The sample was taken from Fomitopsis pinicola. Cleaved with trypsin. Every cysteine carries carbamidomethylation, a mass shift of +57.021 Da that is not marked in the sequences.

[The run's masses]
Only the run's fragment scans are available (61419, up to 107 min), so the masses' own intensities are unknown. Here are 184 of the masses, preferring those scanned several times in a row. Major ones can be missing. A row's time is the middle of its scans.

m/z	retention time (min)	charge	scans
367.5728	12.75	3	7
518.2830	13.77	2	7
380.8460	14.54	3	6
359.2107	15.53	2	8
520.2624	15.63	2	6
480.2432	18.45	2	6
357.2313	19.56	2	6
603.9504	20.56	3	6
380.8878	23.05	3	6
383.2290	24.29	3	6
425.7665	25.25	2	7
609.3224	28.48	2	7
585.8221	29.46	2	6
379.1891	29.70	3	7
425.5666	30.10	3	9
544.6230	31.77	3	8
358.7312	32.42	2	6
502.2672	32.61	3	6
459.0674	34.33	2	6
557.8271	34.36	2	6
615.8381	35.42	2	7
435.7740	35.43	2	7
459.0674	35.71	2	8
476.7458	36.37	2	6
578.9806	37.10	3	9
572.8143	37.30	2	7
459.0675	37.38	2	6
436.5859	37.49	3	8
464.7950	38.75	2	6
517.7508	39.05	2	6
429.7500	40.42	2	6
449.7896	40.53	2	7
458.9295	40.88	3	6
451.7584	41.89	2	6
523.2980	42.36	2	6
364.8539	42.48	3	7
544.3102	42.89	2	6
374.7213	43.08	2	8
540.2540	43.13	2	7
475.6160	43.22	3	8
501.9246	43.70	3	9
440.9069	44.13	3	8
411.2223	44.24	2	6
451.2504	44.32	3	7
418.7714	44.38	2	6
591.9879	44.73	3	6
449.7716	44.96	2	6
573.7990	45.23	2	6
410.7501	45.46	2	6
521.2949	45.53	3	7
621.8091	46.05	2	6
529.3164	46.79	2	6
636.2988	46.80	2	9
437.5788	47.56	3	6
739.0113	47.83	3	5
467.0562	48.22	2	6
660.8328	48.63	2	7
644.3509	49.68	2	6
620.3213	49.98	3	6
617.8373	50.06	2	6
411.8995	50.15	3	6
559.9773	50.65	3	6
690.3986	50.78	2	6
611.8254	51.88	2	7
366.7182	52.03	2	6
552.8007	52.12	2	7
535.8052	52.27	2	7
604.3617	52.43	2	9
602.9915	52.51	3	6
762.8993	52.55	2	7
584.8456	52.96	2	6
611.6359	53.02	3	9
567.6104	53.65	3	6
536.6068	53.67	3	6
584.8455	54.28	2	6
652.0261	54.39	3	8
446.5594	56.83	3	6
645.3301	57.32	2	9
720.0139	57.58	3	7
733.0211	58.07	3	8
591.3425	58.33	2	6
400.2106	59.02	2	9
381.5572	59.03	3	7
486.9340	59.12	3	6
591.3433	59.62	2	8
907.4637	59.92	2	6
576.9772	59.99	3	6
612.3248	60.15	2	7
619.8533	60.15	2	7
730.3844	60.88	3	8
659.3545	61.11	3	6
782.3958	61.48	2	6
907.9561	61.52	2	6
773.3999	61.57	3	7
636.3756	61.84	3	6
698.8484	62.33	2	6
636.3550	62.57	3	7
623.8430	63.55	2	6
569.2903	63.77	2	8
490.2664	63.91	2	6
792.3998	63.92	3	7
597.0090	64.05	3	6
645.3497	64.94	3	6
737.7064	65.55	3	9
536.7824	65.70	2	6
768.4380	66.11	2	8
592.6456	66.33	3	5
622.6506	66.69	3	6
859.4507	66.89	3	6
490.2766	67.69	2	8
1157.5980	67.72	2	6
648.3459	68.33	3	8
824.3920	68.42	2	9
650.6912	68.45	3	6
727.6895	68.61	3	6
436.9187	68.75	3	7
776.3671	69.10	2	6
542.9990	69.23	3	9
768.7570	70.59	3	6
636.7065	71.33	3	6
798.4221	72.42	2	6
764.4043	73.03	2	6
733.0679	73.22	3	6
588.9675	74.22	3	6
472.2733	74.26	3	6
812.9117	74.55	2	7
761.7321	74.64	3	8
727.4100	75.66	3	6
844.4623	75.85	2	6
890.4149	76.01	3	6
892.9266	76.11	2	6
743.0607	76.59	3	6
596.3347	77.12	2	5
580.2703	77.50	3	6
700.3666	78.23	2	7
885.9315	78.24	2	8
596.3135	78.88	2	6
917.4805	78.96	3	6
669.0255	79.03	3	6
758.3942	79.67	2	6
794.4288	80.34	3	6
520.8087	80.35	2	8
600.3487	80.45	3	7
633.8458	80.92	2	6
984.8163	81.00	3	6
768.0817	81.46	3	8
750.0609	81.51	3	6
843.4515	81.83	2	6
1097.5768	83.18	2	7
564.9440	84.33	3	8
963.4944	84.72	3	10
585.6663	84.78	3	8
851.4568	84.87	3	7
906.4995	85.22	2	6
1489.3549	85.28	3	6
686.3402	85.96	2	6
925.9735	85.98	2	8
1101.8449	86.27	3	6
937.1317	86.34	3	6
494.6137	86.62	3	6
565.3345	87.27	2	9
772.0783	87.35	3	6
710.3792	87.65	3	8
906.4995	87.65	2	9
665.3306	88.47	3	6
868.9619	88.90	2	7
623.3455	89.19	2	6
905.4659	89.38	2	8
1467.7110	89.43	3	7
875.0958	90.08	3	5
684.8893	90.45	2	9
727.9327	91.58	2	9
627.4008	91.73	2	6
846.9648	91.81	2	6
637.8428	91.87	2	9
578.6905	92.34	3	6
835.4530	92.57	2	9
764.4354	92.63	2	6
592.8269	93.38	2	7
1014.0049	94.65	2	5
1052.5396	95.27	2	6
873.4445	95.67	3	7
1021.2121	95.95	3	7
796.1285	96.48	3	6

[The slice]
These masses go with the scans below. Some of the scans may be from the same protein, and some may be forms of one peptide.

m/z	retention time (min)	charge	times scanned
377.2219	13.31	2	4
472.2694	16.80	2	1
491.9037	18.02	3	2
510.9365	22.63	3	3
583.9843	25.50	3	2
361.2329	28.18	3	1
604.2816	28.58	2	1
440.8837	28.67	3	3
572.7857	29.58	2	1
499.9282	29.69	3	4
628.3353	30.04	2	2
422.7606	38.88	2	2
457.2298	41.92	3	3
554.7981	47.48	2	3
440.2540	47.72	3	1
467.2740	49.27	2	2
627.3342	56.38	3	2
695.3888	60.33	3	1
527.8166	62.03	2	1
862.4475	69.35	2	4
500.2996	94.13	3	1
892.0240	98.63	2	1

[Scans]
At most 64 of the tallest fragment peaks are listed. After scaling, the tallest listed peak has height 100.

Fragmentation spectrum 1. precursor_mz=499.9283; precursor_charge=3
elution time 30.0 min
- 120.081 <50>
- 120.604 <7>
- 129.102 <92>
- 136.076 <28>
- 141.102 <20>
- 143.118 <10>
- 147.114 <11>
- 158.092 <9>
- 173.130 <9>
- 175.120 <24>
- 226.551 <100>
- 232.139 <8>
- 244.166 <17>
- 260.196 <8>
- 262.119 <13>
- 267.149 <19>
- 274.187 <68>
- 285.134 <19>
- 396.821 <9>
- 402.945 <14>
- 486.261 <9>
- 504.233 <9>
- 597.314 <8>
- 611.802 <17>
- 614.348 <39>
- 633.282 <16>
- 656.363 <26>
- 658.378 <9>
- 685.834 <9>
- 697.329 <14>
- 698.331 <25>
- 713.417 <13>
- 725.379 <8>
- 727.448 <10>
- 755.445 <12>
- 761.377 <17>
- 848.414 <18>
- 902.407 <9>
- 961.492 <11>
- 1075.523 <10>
Annotated peaks: 120.081: imm F | 158.092: y1-NH3 | 175.120: y1 | 274.187: y2 | 504.233: y4 | 611.802: y10++ | 633.282: y5 | 761.377: y6 | 848.414: y7 | 961.492: y8 | 1075.523: y9
Hits: {"KFFNLSKEDDVR": "almost certain, 99%"}

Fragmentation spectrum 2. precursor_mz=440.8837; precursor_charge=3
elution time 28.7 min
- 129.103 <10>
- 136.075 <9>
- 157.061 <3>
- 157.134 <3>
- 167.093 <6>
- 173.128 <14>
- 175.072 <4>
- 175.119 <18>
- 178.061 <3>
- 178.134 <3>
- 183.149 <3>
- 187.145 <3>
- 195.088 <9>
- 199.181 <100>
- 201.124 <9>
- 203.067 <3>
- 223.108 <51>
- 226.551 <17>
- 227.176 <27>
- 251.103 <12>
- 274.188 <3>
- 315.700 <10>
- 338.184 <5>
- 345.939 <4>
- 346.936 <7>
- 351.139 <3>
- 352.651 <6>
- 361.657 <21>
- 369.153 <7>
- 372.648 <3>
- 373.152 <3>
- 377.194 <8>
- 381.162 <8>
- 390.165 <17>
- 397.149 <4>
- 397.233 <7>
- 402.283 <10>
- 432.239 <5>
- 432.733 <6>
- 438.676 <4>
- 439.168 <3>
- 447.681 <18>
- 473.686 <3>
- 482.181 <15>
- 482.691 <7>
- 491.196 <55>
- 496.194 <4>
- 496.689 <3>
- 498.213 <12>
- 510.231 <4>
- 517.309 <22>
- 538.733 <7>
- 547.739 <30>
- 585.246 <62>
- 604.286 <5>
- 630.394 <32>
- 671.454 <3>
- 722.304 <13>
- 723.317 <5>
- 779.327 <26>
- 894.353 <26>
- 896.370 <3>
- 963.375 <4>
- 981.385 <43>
Annotated peaks: 136.075: imm Y | 167.093: GH-CO internal | 173.128: LS-CO internal | 175.072: SD-CO internal | 175.119: y1 | 195.088: GH internal | 199.181: a2 | 201.124: LS internal | 203.067: SD internal | 227.176: b2 | 338.184: y2 | 352.651: y5-H2O++ | 361.657: y5++ | 381.162: y6-H2O++ | 390.165: y6++ | 397.149: SDGH internal | 438.676: y7-H2O++ | 439.168: y7-NH3++ | 447.681: y7++ | 491.196: y8++ | 498.213: y3 | 538.733: y9-H2O++ | 547.739: y9++ | 585.246: y4 | 604.286: y10++ | 722.304: y5 | 779.327: y6 | 894.353: y7 | 963.375: y8-H2O | 981.385: y8
Hits: {"LLLSDGHSCYR": "almost certain, 99%"}

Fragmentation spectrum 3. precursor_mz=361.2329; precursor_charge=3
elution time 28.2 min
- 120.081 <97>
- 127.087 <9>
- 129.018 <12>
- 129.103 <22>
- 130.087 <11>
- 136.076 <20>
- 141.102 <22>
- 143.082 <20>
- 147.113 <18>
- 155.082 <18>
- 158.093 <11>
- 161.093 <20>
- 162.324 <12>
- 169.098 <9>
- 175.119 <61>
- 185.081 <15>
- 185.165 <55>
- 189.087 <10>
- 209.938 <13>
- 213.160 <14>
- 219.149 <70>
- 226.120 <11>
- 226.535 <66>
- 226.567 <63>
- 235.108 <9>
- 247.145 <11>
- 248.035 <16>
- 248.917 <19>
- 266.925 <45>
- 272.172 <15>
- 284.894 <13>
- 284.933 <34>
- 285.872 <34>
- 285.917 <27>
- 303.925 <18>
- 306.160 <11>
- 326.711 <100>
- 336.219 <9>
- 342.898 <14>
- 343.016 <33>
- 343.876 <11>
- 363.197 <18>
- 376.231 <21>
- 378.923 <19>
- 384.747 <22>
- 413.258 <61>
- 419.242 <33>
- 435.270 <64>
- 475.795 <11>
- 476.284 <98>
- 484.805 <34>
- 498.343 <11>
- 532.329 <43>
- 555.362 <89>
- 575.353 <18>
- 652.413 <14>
Annotated peaks: 158.093: y1-NH3 | 175.119: y1 | 185.165: a2 | 213.160: b2 | 336.219: y5++ | 376.231: y6-NH3++ | 384.747: y6++ | 435.270: y7++ | 475.795: y8-H2O++ | 484.805: y8++
Hits: {"LVTPVRLQR": "highly likely, 90%"}

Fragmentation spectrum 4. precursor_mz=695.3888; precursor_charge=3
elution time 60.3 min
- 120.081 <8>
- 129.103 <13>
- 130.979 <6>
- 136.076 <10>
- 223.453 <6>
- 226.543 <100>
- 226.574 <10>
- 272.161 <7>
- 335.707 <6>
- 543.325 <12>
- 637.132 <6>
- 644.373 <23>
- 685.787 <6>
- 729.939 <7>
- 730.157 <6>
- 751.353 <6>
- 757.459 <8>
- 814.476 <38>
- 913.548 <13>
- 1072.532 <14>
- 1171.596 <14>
Annotated peaks: 136.076: imm Y | 272.161: y5++ | 543.325: y5 | 644.373: y6 | 757.459: y7 | 814.476: y8 | 913.548: y9 | 1072.532: b10 | 1171.596: b11
Hits: {"YLTHQLGSTAVVGITGTPLR": "highly likely, 90%"}

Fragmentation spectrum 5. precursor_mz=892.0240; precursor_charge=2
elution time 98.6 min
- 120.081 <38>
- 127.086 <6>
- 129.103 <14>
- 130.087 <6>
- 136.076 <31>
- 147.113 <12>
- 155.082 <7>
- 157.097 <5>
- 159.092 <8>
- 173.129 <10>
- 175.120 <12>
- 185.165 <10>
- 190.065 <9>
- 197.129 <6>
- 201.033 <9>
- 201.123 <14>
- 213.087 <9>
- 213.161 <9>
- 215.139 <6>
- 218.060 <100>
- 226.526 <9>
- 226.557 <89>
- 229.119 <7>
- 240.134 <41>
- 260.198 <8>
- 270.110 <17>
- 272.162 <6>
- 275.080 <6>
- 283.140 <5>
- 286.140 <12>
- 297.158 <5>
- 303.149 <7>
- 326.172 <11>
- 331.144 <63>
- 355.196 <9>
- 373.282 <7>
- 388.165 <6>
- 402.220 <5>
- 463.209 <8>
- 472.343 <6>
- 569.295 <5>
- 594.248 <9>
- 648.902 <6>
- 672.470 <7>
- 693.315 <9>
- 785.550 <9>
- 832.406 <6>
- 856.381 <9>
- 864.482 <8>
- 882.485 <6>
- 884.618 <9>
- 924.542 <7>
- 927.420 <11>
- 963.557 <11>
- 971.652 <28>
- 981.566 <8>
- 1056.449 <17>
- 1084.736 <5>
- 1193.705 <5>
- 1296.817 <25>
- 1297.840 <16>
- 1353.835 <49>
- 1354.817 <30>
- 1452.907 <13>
Annotated peaks: 129.103: y1-H2O | 130.087: y1-NH3 | 147.113: y1 | 190.065: a2 | 218.060: b2 | 260.198: y2 | 270.110: GPD internal | 303.149: a3 | 326.172: PDI internal | 331.144: b3 | 373.282: y3 | 672.470: y6 | 785.550: y7 | 884.618: y8 | 971.652: y9 | 1084.736: y10 | 1296.817: y12 | 1353.835: y13 | 1452.907: y14
Hits: {"GCIVGPDISVLSLVIIK": "almost certain, 99%"}

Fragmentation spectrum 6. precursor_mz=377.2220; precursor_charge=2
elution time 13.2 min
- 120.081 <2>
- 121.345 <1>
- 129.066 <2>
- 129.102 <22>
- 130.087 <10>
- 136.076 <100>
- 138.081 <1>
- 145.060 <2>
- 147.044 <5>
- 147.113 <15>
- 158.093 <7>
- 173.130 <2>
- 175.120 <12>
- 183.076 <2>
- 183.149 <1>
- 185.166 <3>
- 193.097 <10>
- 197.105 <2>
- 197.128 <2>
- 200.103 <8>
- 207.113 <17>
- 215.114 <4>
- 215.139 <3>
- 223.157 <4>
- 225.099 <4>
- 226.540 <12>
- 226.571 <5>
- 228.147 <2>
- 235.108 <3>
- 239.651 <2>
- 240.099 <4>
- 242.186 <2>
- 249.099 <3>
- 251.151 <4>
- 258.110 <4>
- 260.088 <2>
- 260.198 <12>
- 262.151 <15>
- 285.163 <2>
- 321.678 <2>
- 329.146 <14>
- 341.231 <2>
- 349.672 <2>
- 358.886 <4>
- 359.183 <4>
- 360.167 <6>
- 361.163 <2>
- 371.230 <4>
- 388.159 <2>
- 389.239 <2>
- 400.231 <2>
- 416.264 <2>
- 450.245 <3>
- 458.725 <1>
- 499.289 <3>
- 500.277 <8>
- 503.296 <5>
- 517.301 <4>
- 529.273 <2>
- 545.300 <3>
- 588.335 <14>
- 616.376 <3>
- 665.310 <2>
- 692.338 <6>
Annotated peaks: nothing assigned
Hits: no confident match

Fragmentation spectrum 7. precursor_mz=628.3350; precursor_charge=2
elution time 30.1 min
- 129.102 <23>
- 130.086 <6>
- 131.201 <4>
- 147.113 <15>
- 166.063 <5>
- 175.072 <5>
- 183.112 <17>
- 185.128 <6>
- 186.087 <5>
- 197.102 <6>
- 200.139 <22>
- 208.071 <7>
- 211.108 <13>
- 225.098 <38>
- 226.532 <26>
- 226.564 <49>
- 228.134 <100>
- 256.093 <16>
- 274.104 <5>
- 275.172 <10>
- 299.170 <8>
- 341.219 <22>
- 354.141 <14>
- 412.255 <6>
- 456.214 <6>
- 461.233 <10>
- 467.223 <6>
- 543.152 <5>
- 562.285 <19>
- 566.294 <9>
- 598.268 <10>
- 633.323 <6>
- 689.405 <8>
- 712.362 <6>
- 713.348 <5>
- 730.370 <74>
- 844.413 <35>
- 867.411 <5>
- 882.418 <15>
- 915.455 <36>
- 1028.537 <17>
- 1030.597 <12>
Annotated peaks: 129.102: y1-H2O | 130.086: y1-NH3 | 147.113: y1 | 185.128: IA internal | 186.087: AN internal | 200.139: a2 | 211.108: b2-NH3 | 228.134: b2 | 275.172: y2 | 299.170: NIA internal | 341.219: b3 | 412.255: b4 | 461.233: y4 | 562.285: y5 | 633.323: y6 | 712.362: y7-H2O | 713.348: y7-NH3 | 730.370: y7 | 844.413: y8 | 915.455: y9 | 1028.537: y10
Hits: {"LNIANPATGEQK": "almost certain, 99%"}

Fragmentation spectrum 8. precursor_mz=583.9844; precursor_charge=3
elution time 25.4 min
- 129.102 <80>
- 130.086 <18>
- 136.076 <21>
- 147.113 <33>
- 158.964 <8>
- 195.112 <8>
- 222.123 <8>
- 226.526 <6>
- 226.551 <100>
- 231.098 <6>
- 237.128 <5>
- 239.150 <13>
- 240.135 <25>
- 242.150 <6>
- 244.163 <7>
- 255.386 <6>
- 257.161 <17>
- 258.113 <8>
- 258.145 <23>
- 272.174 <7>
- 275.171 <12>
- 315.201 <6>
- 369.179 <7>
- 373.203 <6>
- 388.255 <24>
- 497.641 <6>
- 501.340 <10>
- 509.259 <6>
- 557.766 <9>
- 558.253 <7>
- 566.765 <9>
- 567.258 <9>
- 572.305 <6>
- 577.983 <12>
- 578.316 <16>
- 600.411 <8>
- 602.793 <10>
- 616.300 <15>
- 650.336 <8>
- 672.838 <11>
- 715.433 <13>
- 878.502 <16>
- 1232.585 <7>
Annotated peaks: 129.102: y1-H2O | 130.086: y1-NH3 | 136.076: imm Y | 147.113: y1 | 231.098: TE internal | 239.150: b2-H2O | 240.135: b2-NH3 | 242.150: LQ internal | 257.161: b2 | 258.145: y2-NH3 | 275.171: y2 | 369.179: b3-NH3 | 388.255: y3 | 501.340: y4 | 509.259: b8-H2O++ | 566.765: b9-H2O++ | 567.258: b9-NH3++ | 577.983: precursor-H2O+++ | 578.316: precursor-H2O+++ isotope | 600.411: y5 | 616.300: b10-H2O++ | 672.838: b11-H2O++ | 715.433: y6 | 878.502: y7 | 1232.585: b10-NH3
Hits: {"QKEQKTEYDVILQK": "almost certain, 99%"}

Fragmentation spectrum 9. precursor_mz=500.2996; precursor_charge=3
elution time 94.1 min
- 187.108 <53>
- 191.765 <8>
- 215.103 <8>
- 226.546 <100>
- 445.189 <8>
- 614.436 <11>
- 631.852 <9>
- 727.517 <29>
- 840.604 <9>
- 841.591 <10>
Annotated peaks: 187.108: a2 | 215.103: b2 | 614.436: y5 | 727.517: y6 | 840.604: y7
Hits: {"DVDTDLLLVVLKR": "highly likely, 90%"}

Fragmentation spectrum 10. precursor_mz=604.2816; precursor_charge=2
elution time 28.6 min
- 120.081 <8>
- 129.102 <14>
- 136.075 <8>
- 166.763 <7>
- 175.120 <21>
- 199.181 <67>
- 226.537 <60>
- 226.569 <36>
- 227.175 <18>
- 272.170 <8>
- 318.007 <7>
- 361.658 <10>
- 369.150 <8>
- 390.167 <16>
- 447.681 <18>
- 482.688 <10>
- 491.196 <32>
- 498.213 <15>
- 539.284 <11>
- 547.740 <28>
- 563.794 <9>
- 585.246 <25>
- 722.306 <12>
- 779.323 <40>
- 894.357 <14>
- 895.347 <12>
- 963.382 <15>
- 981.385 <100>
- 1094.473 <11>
Compared with scan 2, this peptide measures about 113.08 Da lighter. Recurring here: that scan's y5++, y6, y6++, y7, y7++, y8, y8++ and y9++.
Annotated peaks: 136.075: imm Y | 175.120: y1 | 199.181: a2 | 227.175: b2 | 361.658: y5++ | 390.167: y6++ | 447.681: y7++ | 482.688: y8-NH3++ | 491.196: y8++ | 498.213: y3 | 547.740: y9++ | 585.246: y4 | 722.306: y5 | 779.323: y6 | 894.357: y7 | 963.382: y8-H2O | 981.385: y8 | 1094.473: y9
Hits: {"LLSDGHSCYR": "almost certain, 99%"}

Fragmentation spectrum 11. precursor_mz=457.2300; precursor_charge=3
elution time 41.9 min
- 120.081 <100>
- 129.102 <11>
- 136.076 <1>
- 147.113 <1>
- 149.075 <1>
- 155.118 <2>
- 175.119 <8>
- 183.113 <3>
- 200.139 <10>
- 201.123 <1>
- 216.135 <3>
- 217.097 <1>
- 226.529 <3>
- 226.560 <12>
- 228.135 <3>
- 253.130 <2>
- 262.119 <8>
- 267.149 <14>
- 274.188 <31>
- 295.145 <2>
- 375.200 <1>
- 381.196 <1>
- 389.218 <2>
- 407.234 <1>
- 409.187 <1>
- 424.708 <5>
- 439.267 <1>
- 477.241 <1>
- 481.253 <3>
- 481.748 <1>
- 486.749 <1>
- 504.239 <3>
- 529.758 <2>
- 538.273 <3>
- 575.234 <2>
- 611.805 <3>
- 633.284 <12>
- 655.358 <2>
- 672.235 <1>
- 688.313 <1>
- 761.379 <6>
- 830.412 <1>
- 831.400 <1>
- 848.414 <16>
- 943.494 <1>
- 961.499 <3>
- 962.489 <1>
Against scan 1, this peptide measures about 128.09 Da lighter. Recurring here: that scan's y1, y2, y4, y5, y6, y7, y8 and y10++.
Annotated peaks: 120.081: imm F | 175.119: y1 | 183.113: LS-H2O internal | 200.139: NL-CO internal | 201.123: LS internal | 216.135: SK internal | 228.135: NL internal | 262.119: FN internal | 267.149: a2 | 274.188: y2 | 295.145: b2 | 381.196: y6++ | 389.218: y3 | 409.187: b3 | 424.708: y7++ | 481.253: y8++ | 504.239: y4 | 529.758: y9-NH3++ | 538.273: y9++ | 611.805: y10++ | 633.284: y5 | 761.379: y6 | 830.412: y7-H2O | 831.400: y7-NH3 | 848.414: y7 | 943.494: y8-H2O | 961.499: y8
Hits: {"FFNLSKEDDVR": "almost certain, 99%"}

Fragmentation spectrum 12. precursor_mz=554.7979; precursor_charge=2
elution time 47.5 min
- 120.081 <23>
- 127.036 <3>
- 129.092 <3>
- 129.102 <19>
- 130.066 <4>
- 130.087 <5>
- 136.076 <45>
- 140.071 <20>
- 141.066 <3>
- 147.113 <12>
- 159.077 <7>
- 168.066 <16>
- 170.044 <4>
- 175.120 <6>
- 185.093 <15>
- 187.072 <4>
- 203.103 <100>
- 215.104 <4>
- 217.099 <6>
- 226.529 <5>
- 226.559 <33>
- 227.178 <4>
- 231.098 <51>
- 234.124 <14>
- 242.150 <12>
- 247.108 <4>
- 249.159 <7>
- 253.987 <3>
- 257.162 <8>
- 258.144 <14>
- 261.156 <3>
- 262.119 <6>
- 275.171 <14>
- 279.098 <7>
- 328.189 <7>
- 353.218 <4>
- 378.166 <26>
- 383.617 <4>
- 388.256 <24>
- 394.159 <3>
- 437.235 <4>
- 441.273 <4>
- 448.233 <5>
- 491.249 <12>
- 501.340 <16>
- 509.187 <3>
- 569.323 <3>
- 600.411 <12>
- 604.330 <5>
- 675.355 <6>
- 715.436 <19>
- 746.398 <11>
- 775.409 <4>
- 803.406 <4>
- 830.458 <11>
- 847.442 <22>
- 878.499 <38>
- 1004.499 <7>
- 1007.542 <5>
Against scan 8, this peptide measures about 641.35 Da lighter. The peaks in common include that scan's y1, y2, y3, y4, y5, y6 and y7.
Annotated peaks: 129.102: y1-H2O | 130.087: y1-NH3 | 136.076: imm Y | 147.113: y1 | 203.103: a2 | 215.104: DV internal | 227.178: IL internal | 231.098: b2 | 242.150: LQ internal | 257.162: y2-H2O | 258.144: y2-NH3 | 275.171: y2 | 279.098: YD internal | 328.189: DVI internal | 378.166: YDV internal | 388.256: y3 | 394.159: b3 | 441.273: DVIL internal | 491.249: YDVI internal | 501.340: y4 | 509.187: b4 | 600.411: y5 | 715.436: y6 | 878.499: y7 | 1007.542: y8
Hits: {"TEYDVILQK": "almost certain, 99%"}

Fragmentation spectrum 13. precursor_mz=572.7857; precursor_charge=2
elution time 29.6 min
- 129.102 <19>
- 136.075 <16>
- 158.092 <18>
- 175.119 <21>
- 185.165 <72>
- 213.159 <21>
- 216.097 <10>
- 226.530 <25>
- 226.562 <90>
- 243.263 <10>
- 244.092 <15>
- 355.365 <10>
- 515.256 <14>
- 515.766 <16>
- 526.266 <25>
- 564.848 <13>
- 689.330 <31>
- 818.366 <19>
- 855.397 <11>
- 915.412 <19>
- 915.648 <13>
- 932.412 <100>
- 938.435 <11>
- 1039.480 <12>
Annotated peaks: 136.075: imm Y | 158.092: y1-NH3 | 175.119: y1 | 185.165: a2 | 213.159: b2 | 216.097: NE-CO internal | 244.092: NE internal | 526.266: y4 | 689.330: y5 | 818.366: y6 | 932.412: y7
Hits: {"VLNEYSTYR": "almost certain, 99%"}

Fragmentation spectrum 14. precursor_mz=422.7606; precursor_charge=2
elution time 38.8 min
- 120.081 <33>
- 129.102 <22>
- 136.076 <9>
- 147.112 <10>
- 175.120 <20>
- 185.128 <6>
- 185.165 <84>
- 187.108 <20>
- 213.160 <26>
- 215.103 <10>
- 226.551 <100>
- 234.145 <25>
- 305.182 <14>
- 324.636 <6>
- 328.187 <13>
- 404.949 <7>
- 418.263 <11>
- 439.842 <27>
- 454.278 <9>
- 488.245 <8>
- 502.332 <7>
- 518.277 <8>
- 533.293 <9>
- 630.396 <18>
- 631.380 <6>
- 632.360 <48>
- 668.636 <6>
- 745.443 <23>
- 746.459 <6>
Annotated peaks: 129.102: y1-H2O | 147.112: y1 | 185.128: LA internal | 185.165: a2 | 187.108: VD-CO internal | 213.160: b2 | 215.103: VD internal | 234.145: y2 | 305.182: y3 | 328.187: LVD internal | 418.263: y4 | 533.293: y5 | 632.360: y6 | 745.443: y7
Hits: {"VLVDLASK": "almost certain, 99%"}

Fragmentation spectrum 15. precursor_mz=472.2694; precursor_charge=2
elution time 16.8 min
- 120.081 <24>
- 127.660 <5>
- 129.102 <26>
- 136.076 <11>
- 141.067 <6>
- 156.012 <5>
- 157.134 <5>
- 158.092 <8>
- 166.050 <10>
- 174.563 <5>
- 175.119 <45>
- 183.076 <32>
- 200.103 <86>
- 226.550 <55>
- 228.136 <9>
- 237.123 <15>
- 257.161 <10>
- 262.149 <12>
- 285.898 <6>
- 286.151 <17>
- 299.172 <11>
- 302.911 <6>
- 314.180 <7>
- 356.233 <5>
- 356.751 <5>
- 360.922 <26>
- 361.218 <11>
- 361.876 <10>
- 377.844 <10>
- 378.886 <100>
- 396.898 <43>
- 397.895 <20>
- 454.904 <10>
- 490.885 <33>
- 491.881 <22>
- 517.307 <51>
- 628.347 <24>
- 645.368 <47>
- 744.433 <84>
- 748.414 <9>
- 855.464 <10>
Annotated peaks: 158.092: y1-NH3 | 175.119: y1 | 183.076: b2-NH3 | 200.103: b2 | 228.136: QV internal | 262.149: y2 | 299.172: b3 | 314.180: y6-H2O++ | 361.218: y3 | 517.307: y5 | 628.347: y6-NH3 | 645.368: y6 | 744.433: y7 | 855.464: y8-NH3
Hits: {"AQVQGVVSR": "almost certain, 99%"}

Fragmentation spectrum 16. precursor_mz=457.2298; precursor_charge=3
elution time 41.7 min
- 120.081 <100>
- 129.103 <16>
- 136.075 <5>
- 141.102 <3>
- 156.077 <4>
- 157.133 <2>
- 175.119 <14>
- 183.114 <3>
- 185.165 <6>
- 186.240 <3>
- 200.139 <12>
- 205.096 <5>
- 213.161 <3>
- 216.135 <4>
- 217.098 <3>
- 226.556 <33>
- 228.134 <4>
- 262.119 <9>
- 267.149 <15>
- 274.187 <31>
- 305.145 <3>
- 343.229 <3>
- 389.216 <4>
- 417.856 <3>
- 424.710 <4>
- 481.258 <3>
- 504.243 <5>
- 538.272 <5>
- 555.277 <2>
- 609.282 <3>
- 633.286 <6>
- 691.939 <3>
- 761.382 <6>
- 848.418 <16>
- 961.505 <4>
The same precursor as scan 11 and at about the same time. Shared peaks include that scan's y4, y5, y6, y7, y7++, y8, y8++ and y9++.
Annotated peaks: 120.081: imm F | 175.119: y1 | 200.139: NL-CO internal | 216.135: SK internal | 228.134: NL internal | 262.119: FN internal | 267.149: a2 | 274.187: y2 | 389.216: y3 | 424.710: y7++ | 481.258: y8++ | 504.243: y4 | 538.272: y9++ | 633.286: y5 | 761.382: y6 | 848.418: y7 | 961.505: y8
Hits: {"FFNLSKEDDVR": "almost certain, 99%"}

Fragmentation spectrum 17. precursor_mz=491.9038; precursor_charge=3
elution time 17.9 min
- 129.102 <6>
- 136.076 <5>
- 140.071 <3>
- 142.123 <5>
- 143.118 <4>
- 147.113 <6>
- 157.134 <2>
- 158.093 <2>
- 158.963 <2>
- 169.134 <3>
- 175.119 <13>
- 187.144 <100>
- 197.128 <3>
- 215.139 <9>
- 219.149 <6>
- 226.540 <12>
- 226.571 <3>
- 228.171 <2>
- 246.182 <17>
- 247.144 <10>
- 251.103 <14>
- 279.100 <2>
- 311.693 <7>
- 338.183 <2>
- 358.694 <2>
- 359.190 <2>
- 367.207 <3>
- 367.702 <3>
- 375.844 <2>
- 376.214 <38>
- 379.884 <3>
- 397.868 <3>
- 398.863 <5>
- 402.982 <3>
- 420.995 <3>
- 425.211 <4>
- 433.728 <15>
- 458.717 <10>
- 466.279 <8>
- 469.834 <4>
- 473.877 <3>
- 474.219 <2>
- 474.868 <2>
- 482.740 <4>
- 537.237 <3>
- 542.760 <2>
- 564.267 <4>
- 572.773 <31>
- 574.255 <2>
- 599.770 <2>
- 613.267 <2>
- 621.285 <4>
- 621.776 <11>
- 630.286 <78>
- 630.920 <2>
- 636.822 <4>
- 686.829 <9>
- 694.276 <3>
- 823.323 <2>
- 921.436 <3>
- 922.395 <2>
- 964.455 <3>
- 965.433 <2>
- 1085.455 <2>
Annotated peaks: 136.076: imm Y | 158.093: y1-NH3 | 175.119: y1 | 187.144: a2 | 197.128: b2-H2O | 215.139: b2 | 251.103: DY-CO internal | 279.100: DY internal | 311.693: y4++ | 338.183: y2 | 367.207: y5-H2O++ | 367.702: y5-NH3++ | 376.214: y5++ | 425.211: y6-NH3++ | 433.728: y6++ | 466.279: y3 | 572.773: y8++ | 621.285: y9-H2O++ | 621.776: y9-NH3++ | 630.286: y9++ | 686.829: y10++ | 964.455: y7-NH3
Hits: {"TIDYDDERKYR": "almost certain, 99%"}

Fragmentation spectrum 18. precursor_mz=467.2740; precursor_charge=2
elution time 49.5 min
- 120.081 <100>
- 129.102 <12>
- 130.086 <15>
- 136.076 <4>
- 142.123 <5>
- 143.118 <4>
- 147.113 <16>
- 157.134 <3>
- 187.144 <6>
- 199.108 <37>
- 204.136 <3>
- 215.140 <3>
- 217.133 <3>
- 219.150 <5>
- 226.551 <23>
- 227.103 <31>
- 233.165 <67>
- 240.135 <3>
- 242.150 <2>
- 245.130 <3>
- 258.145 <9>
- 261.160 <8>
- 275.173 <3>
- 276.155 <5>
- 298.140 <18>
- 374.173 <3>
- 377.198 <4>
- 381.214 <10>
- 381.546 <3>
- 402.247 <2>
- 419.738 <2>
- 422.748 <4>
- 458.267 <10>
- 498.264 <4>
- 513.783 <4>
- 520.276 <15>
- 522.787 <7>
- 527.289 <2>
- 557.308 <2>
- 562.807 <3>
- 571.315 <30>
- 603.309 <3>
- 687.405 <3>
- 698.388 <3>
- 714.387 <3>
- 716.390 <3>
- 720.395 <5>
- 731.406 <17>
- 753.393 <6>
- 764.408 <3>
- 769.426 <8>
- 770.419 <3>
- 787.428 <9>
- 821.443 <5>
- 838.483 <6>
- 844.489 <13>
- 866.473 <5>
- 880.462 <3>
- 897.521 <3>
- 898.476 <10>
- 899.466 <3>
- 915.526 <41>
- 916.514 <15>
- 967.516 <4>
Annotated peaks: 120.081: imm F | 129.102: y1-H2O | 130.086: y1-NH3 | 147.113: y1 | 204.136: y2 | 219.150: a2 | 242.150: IAG internal | 258.145: y3-NH3 | 275.173: y3 | 458.267: precursor-H2O++ | 687.405: y7 | 769.426: b8-H2O | 787.428: b8
Hits: {"VFEGIIAGK": "less likely, 30%"}

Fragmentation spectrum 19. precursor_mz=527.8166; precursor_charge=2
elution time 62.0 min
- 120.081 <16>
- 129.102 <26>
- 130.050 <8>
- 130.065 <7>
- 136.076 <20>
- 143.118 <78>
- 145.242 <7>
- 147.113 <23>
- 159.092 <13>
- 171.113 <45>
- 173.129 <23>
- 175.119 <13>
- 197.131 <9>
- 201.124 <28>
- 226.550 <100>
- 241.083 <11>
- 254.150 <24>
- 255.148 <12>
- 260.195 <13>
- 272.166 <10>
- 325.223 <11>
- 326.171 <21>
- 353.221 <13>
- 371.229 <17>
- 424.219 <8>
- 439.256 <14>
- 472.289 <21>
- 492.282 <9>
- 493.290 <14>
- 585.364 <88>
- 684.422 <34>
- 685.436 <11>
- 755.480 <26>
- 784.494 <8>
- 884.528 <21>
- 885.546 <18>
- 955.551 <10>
Annotated peaks: 143.118: a2 | 171.113: b2 | 175.119: y1 | 255.148: y2-NH3 | 272.166: a3 | 371.229: GLLS internal | 472.289: y4 | 585.364: y5 | 755.480: y7 | 884.528: y8 | 955.551: y9
Hits: {"VAEGLLSLPR": "almost certain, 99%"}

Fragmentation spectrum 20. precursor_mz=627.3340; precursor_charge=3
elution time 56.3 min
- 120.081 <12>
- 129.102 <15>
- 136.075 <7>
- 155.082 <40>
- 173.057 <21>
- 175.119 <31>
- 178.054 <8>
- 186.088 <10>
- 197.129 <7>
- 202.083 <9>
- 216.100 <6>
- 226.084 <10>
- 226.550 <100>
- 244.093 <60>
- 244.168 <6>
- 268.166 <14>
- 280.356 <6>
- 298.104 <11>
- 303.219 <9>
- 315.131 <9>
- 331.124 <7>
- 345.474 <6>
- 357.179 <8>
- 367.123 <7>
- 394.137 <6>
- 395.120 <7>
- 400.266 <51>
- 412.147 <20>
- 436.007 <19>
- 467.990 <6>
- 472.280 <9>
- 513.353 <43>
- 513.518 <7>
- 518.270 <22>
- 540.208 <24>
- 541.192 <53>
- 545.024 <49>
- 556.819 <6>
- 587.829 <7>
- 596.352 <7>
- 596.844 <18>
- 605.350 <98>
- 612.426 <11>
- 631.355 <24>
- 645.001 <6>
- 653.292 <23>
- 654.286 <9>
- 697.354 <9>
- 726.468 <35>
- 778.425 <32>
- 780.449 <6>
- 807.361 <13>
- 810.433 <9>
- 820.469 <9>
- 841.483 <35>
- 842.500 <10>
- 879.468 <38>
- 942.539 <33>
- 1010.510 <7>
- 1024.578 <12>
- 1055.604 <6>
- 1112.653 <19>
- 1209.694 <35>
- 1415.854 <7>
Annotated peaks: 155.082: PG internal | 175.119: y1 | 186.088: b2 | 216.100: EN-CO internal | 226.084: EN-H2O internal | 244.093: EN internal | 268.166: IPG internal | 298.104: b3-NH3 | 303.219: y2 | 315.131: b3 | 331.124: TDN internal | 357.179: NEI internal | 400.266: y3 | 412.147: b4-NH3 | 513.353: y4 | 540.208: b5-H2O | 541.192: b5-NH3 | 556.819: y10++ | 596.352: y11-H2O++ | 596.844: y11-NH3++ | 605.350: y11++ | 612.426: y5 | 653.292: b6-H2O | 654.286: b6-NH3 | 726.468: y6 | 807.361: b8-H2O | 841.483: y7 | 942.539: y8 | 1055.604: y9 | 1112.653: y10 | 1209.694: y11
Hits: {"QGENEIPGLTDNVLPKR": "almost certain, 99%"}

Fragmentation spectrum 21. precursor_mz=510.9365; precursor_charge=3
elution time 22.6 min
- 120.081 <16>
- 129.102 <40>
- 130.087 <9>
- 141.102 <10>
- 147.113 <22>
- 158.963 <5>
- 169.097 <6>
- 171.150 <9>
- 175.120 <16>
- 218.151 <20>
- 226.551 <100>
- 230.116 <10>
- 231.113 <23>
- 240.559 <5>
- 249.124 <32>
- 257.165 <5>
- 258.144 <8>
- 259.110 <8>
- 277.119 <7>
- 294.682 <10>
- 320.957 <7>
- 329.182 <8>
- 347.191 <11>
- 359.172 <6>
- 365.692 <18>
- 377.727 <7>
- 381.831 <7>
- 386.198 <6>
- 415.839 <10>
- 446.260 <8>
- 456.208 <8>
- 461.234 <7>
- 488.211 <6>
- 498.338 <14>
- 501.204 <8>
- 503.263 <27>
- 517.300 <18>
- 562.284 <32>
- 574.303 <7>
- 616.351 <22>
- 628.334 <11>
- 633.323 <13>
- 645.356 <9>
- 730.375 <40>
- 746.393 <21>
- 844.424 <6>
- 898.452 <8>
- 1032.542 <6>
Compared with scan 7, this peptide measures about 275.13 Da heavier. Recurring here: scan 7's y1, y4, y5, y6, y7 and y8. Moved by the same mass: scan 7's b2 to 503.263 (b4 here), b3 to 616.351 (b5 here).
Annotated peaks: 129.102: y1-H2O | 130.087: y1-NH3 | 147.113: y1 | 230.116: ATG internal | 258.144: y2-NH3 | 259.110: b2-NH3 | 365.692: y7++ | 456.208: PATGE internal | 461.234: y4 | 503.263: b4 | 562.284: y5 | 616.351: b5 | 628.334: y12++ | 633.323: y6 | 730.375: y7 | 844.424: y8
Hits: {"M[Oxidation]KLNIANPATGEQK": "almost certain, 99%"}

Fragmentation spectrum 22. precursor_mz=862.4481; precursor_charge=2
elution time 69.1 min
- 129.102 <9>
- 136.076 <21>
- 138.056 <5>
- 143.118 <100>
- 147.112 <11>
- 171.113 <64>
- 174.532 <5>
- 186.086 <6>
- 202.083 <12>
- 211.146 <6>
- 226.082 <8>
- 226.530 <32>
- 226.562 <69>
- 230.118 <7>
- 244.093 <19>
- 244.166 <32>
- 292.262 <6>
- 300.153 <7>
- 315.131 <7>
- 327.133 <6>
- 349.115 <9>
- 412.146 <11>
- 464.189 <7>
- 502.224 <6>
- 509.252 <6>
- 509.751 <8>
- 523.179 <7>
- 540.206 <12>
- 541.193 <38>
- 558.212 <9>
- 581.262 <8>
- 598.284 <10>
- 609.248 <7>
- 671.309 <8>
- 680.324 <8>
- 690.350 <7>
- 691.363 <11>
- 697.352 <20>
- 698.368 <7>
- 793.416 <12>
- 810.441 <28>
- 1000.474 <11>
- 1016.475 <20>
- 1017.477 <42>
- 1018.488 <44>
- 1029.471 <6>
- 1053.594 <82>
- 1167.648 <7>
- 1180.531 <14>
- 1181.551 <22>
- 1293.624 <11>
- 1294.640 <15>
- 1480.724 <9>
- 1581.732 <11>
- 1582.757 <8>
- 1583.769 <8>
Against scan 20, this peptide measures about 156.10 Da lighter. The peaks in common include that scan's b2 and b3. Shifted by that mass: that scan's y3 to 244.166 (y2 here), y11 to 1053.594 (y10 here).
Annotated peaks: 129.102: y1-H2O | 147.112: y1 | 186.086: b2 | 244.166: y2 | 315.131: b3 | 412.146: b4-NH3 | 540.206: b5-H2O | 541.193: b5-NH3 | 558.212: b5 | 598.284: PGLTDN internal | 671.309: b6 | 1053.594: y10 | 1480.724: b14
Hits: {"QGENEIPGLTDNVLPK": "highly likely, 90%"}

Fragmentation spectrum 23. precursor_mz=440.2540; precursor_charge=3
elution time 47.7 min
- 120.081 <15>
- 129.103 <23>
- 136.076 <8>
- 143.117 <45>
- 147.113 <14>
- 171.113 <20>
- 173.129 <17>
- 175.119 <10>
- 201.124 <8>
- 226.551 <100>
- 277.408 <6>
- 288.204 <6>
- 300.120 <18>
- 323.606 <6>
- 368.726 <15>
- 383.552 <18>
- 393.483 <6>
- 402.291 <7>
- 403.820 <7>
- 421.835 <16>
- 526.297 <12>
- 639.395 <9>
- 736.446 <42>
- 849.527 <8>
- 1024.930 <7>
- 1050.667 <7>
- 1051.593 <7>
Annotated peaks: 143.117: a2 | 171.113: b2 | 175.119: y1 | 288.204: y2 | 300.120: PSD internal | 368.726: y6++ | 383.552: y10+++ | 526.297: y9++ | 639.395: y5 | 736.446: y6 | 849.527: y7 | 1051.593: y9
Hits: {"VAPSDLPTHLIR": "almost certain, 99%"}

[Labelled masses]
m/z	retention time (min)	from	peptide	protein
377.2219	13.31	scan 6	no label	-
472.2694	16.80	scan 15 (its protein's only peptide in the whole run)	AQVQGVVSR	MICOS complex subunit (A0A165MVE6) (rests on one peptide)
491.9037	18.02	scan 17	TIDYDDERKYR	40S ribosomal protein S6 (S8FVF2)
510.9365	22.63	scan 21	M[Oxidation]KLNIANPATGEQK	40S ribosomal protein S6 (S8FVF2)
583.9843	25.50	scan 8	QKEQKTEYDVILQK	40S ribosomal protein S6 (S8FVF2)
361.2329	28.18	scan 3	LVTPVRLQR	40S ribosomal protein S6 (S8FVF2)
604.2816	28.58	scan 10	LLSDGHSCYR	40S ribosomal protein S6 (S8FVF2)
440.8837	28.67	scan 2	LLLSDGHSCYR	40S ribosomal protein S6 (S8FVF2)
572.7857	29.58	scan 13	VLNEYSTYR	P-loop containing nucleoside triphosphate hydrolase protein (S8EGU3)
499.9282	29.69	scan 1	KFFNLSKEDDVR	40S ribosomal protein S6 (S8FVF2)
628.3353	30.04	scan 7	LNIANPATGEQK	40S ribosomal protein S6 (S8FVF2)
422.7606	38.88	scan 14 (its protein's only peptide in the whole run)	VLVDLASK	Late embryogenesis abundant protein LEA-2 subgroup domain-containing protein (S8ELR3) (rests on one peptide)
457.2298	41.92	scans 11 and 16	FFNLSKEDDVR	40S ribosomal protein S6 (S8FVF2)
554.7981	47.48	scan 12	TEYDVILQK	40S ribosomal protein S6 (S8FVF2)
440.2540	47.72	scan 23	VAPSDLPTHLIR	AB hydrolase-1 domain-containing protein (S8EMD7)
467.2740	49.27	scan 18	VFEGIIAGK (only a guess)	P-loop containing nucleoside triphosphate hydrolase protein (S8EGU3), if the peptide is right
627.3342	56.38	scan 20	QGENEIPGLTDNVLPKR	40S ribosomal protein S6 (S8FVF2)
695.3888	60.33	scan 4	YLTHQLGSTAVVGITGTPLR	P-loop containing nucleoside triphosphate hydrolase protein (S8EGU3)
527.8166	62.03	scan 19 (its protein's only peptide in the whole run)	VAEGLLSLPR	Conserved oligomeric Golgi complex subunit 7 (A0A165N5E4) (rests on one peptide)
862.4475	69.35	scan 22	QGENEIPGLTDNVLPK	40S ribosomal protein S6 (S8FVF2)
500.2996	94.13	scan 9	DVDTDLLLVVLKR	P-loop containing nucleoside triphosphate hydrolase protein (S8EGU3)
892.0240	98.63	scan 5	GCIVGPDISVLSLVIIK	40S ribosomal protein S6 (S8FVF2)

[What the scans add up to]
- Scans 1, 2, 3, 5, 7, 8, 10, 11, 12, 16, 17, 20, 21 and 22: 13 peptides of 40S ribosomal protein S6 (FOMPIDRAFT_1022987, S8FVF2, Fomitopsis schrenkii). These scans cover residues 1-25, 75-85, 99-132, 143-154, 182-190 and 205-218 of its 239 residues.
- Scans 4, 9 and 13: 3 peptides of P-loop containing nucleoside triphosphate hydrolase protein (FOMPIDRAFT_1157451, S8EGU3, Fomitopsis schrenkii). These scans cover residues 514-526, 606-625 and 1228-1236 of its 1295 residues. Scan 18 may belong here too.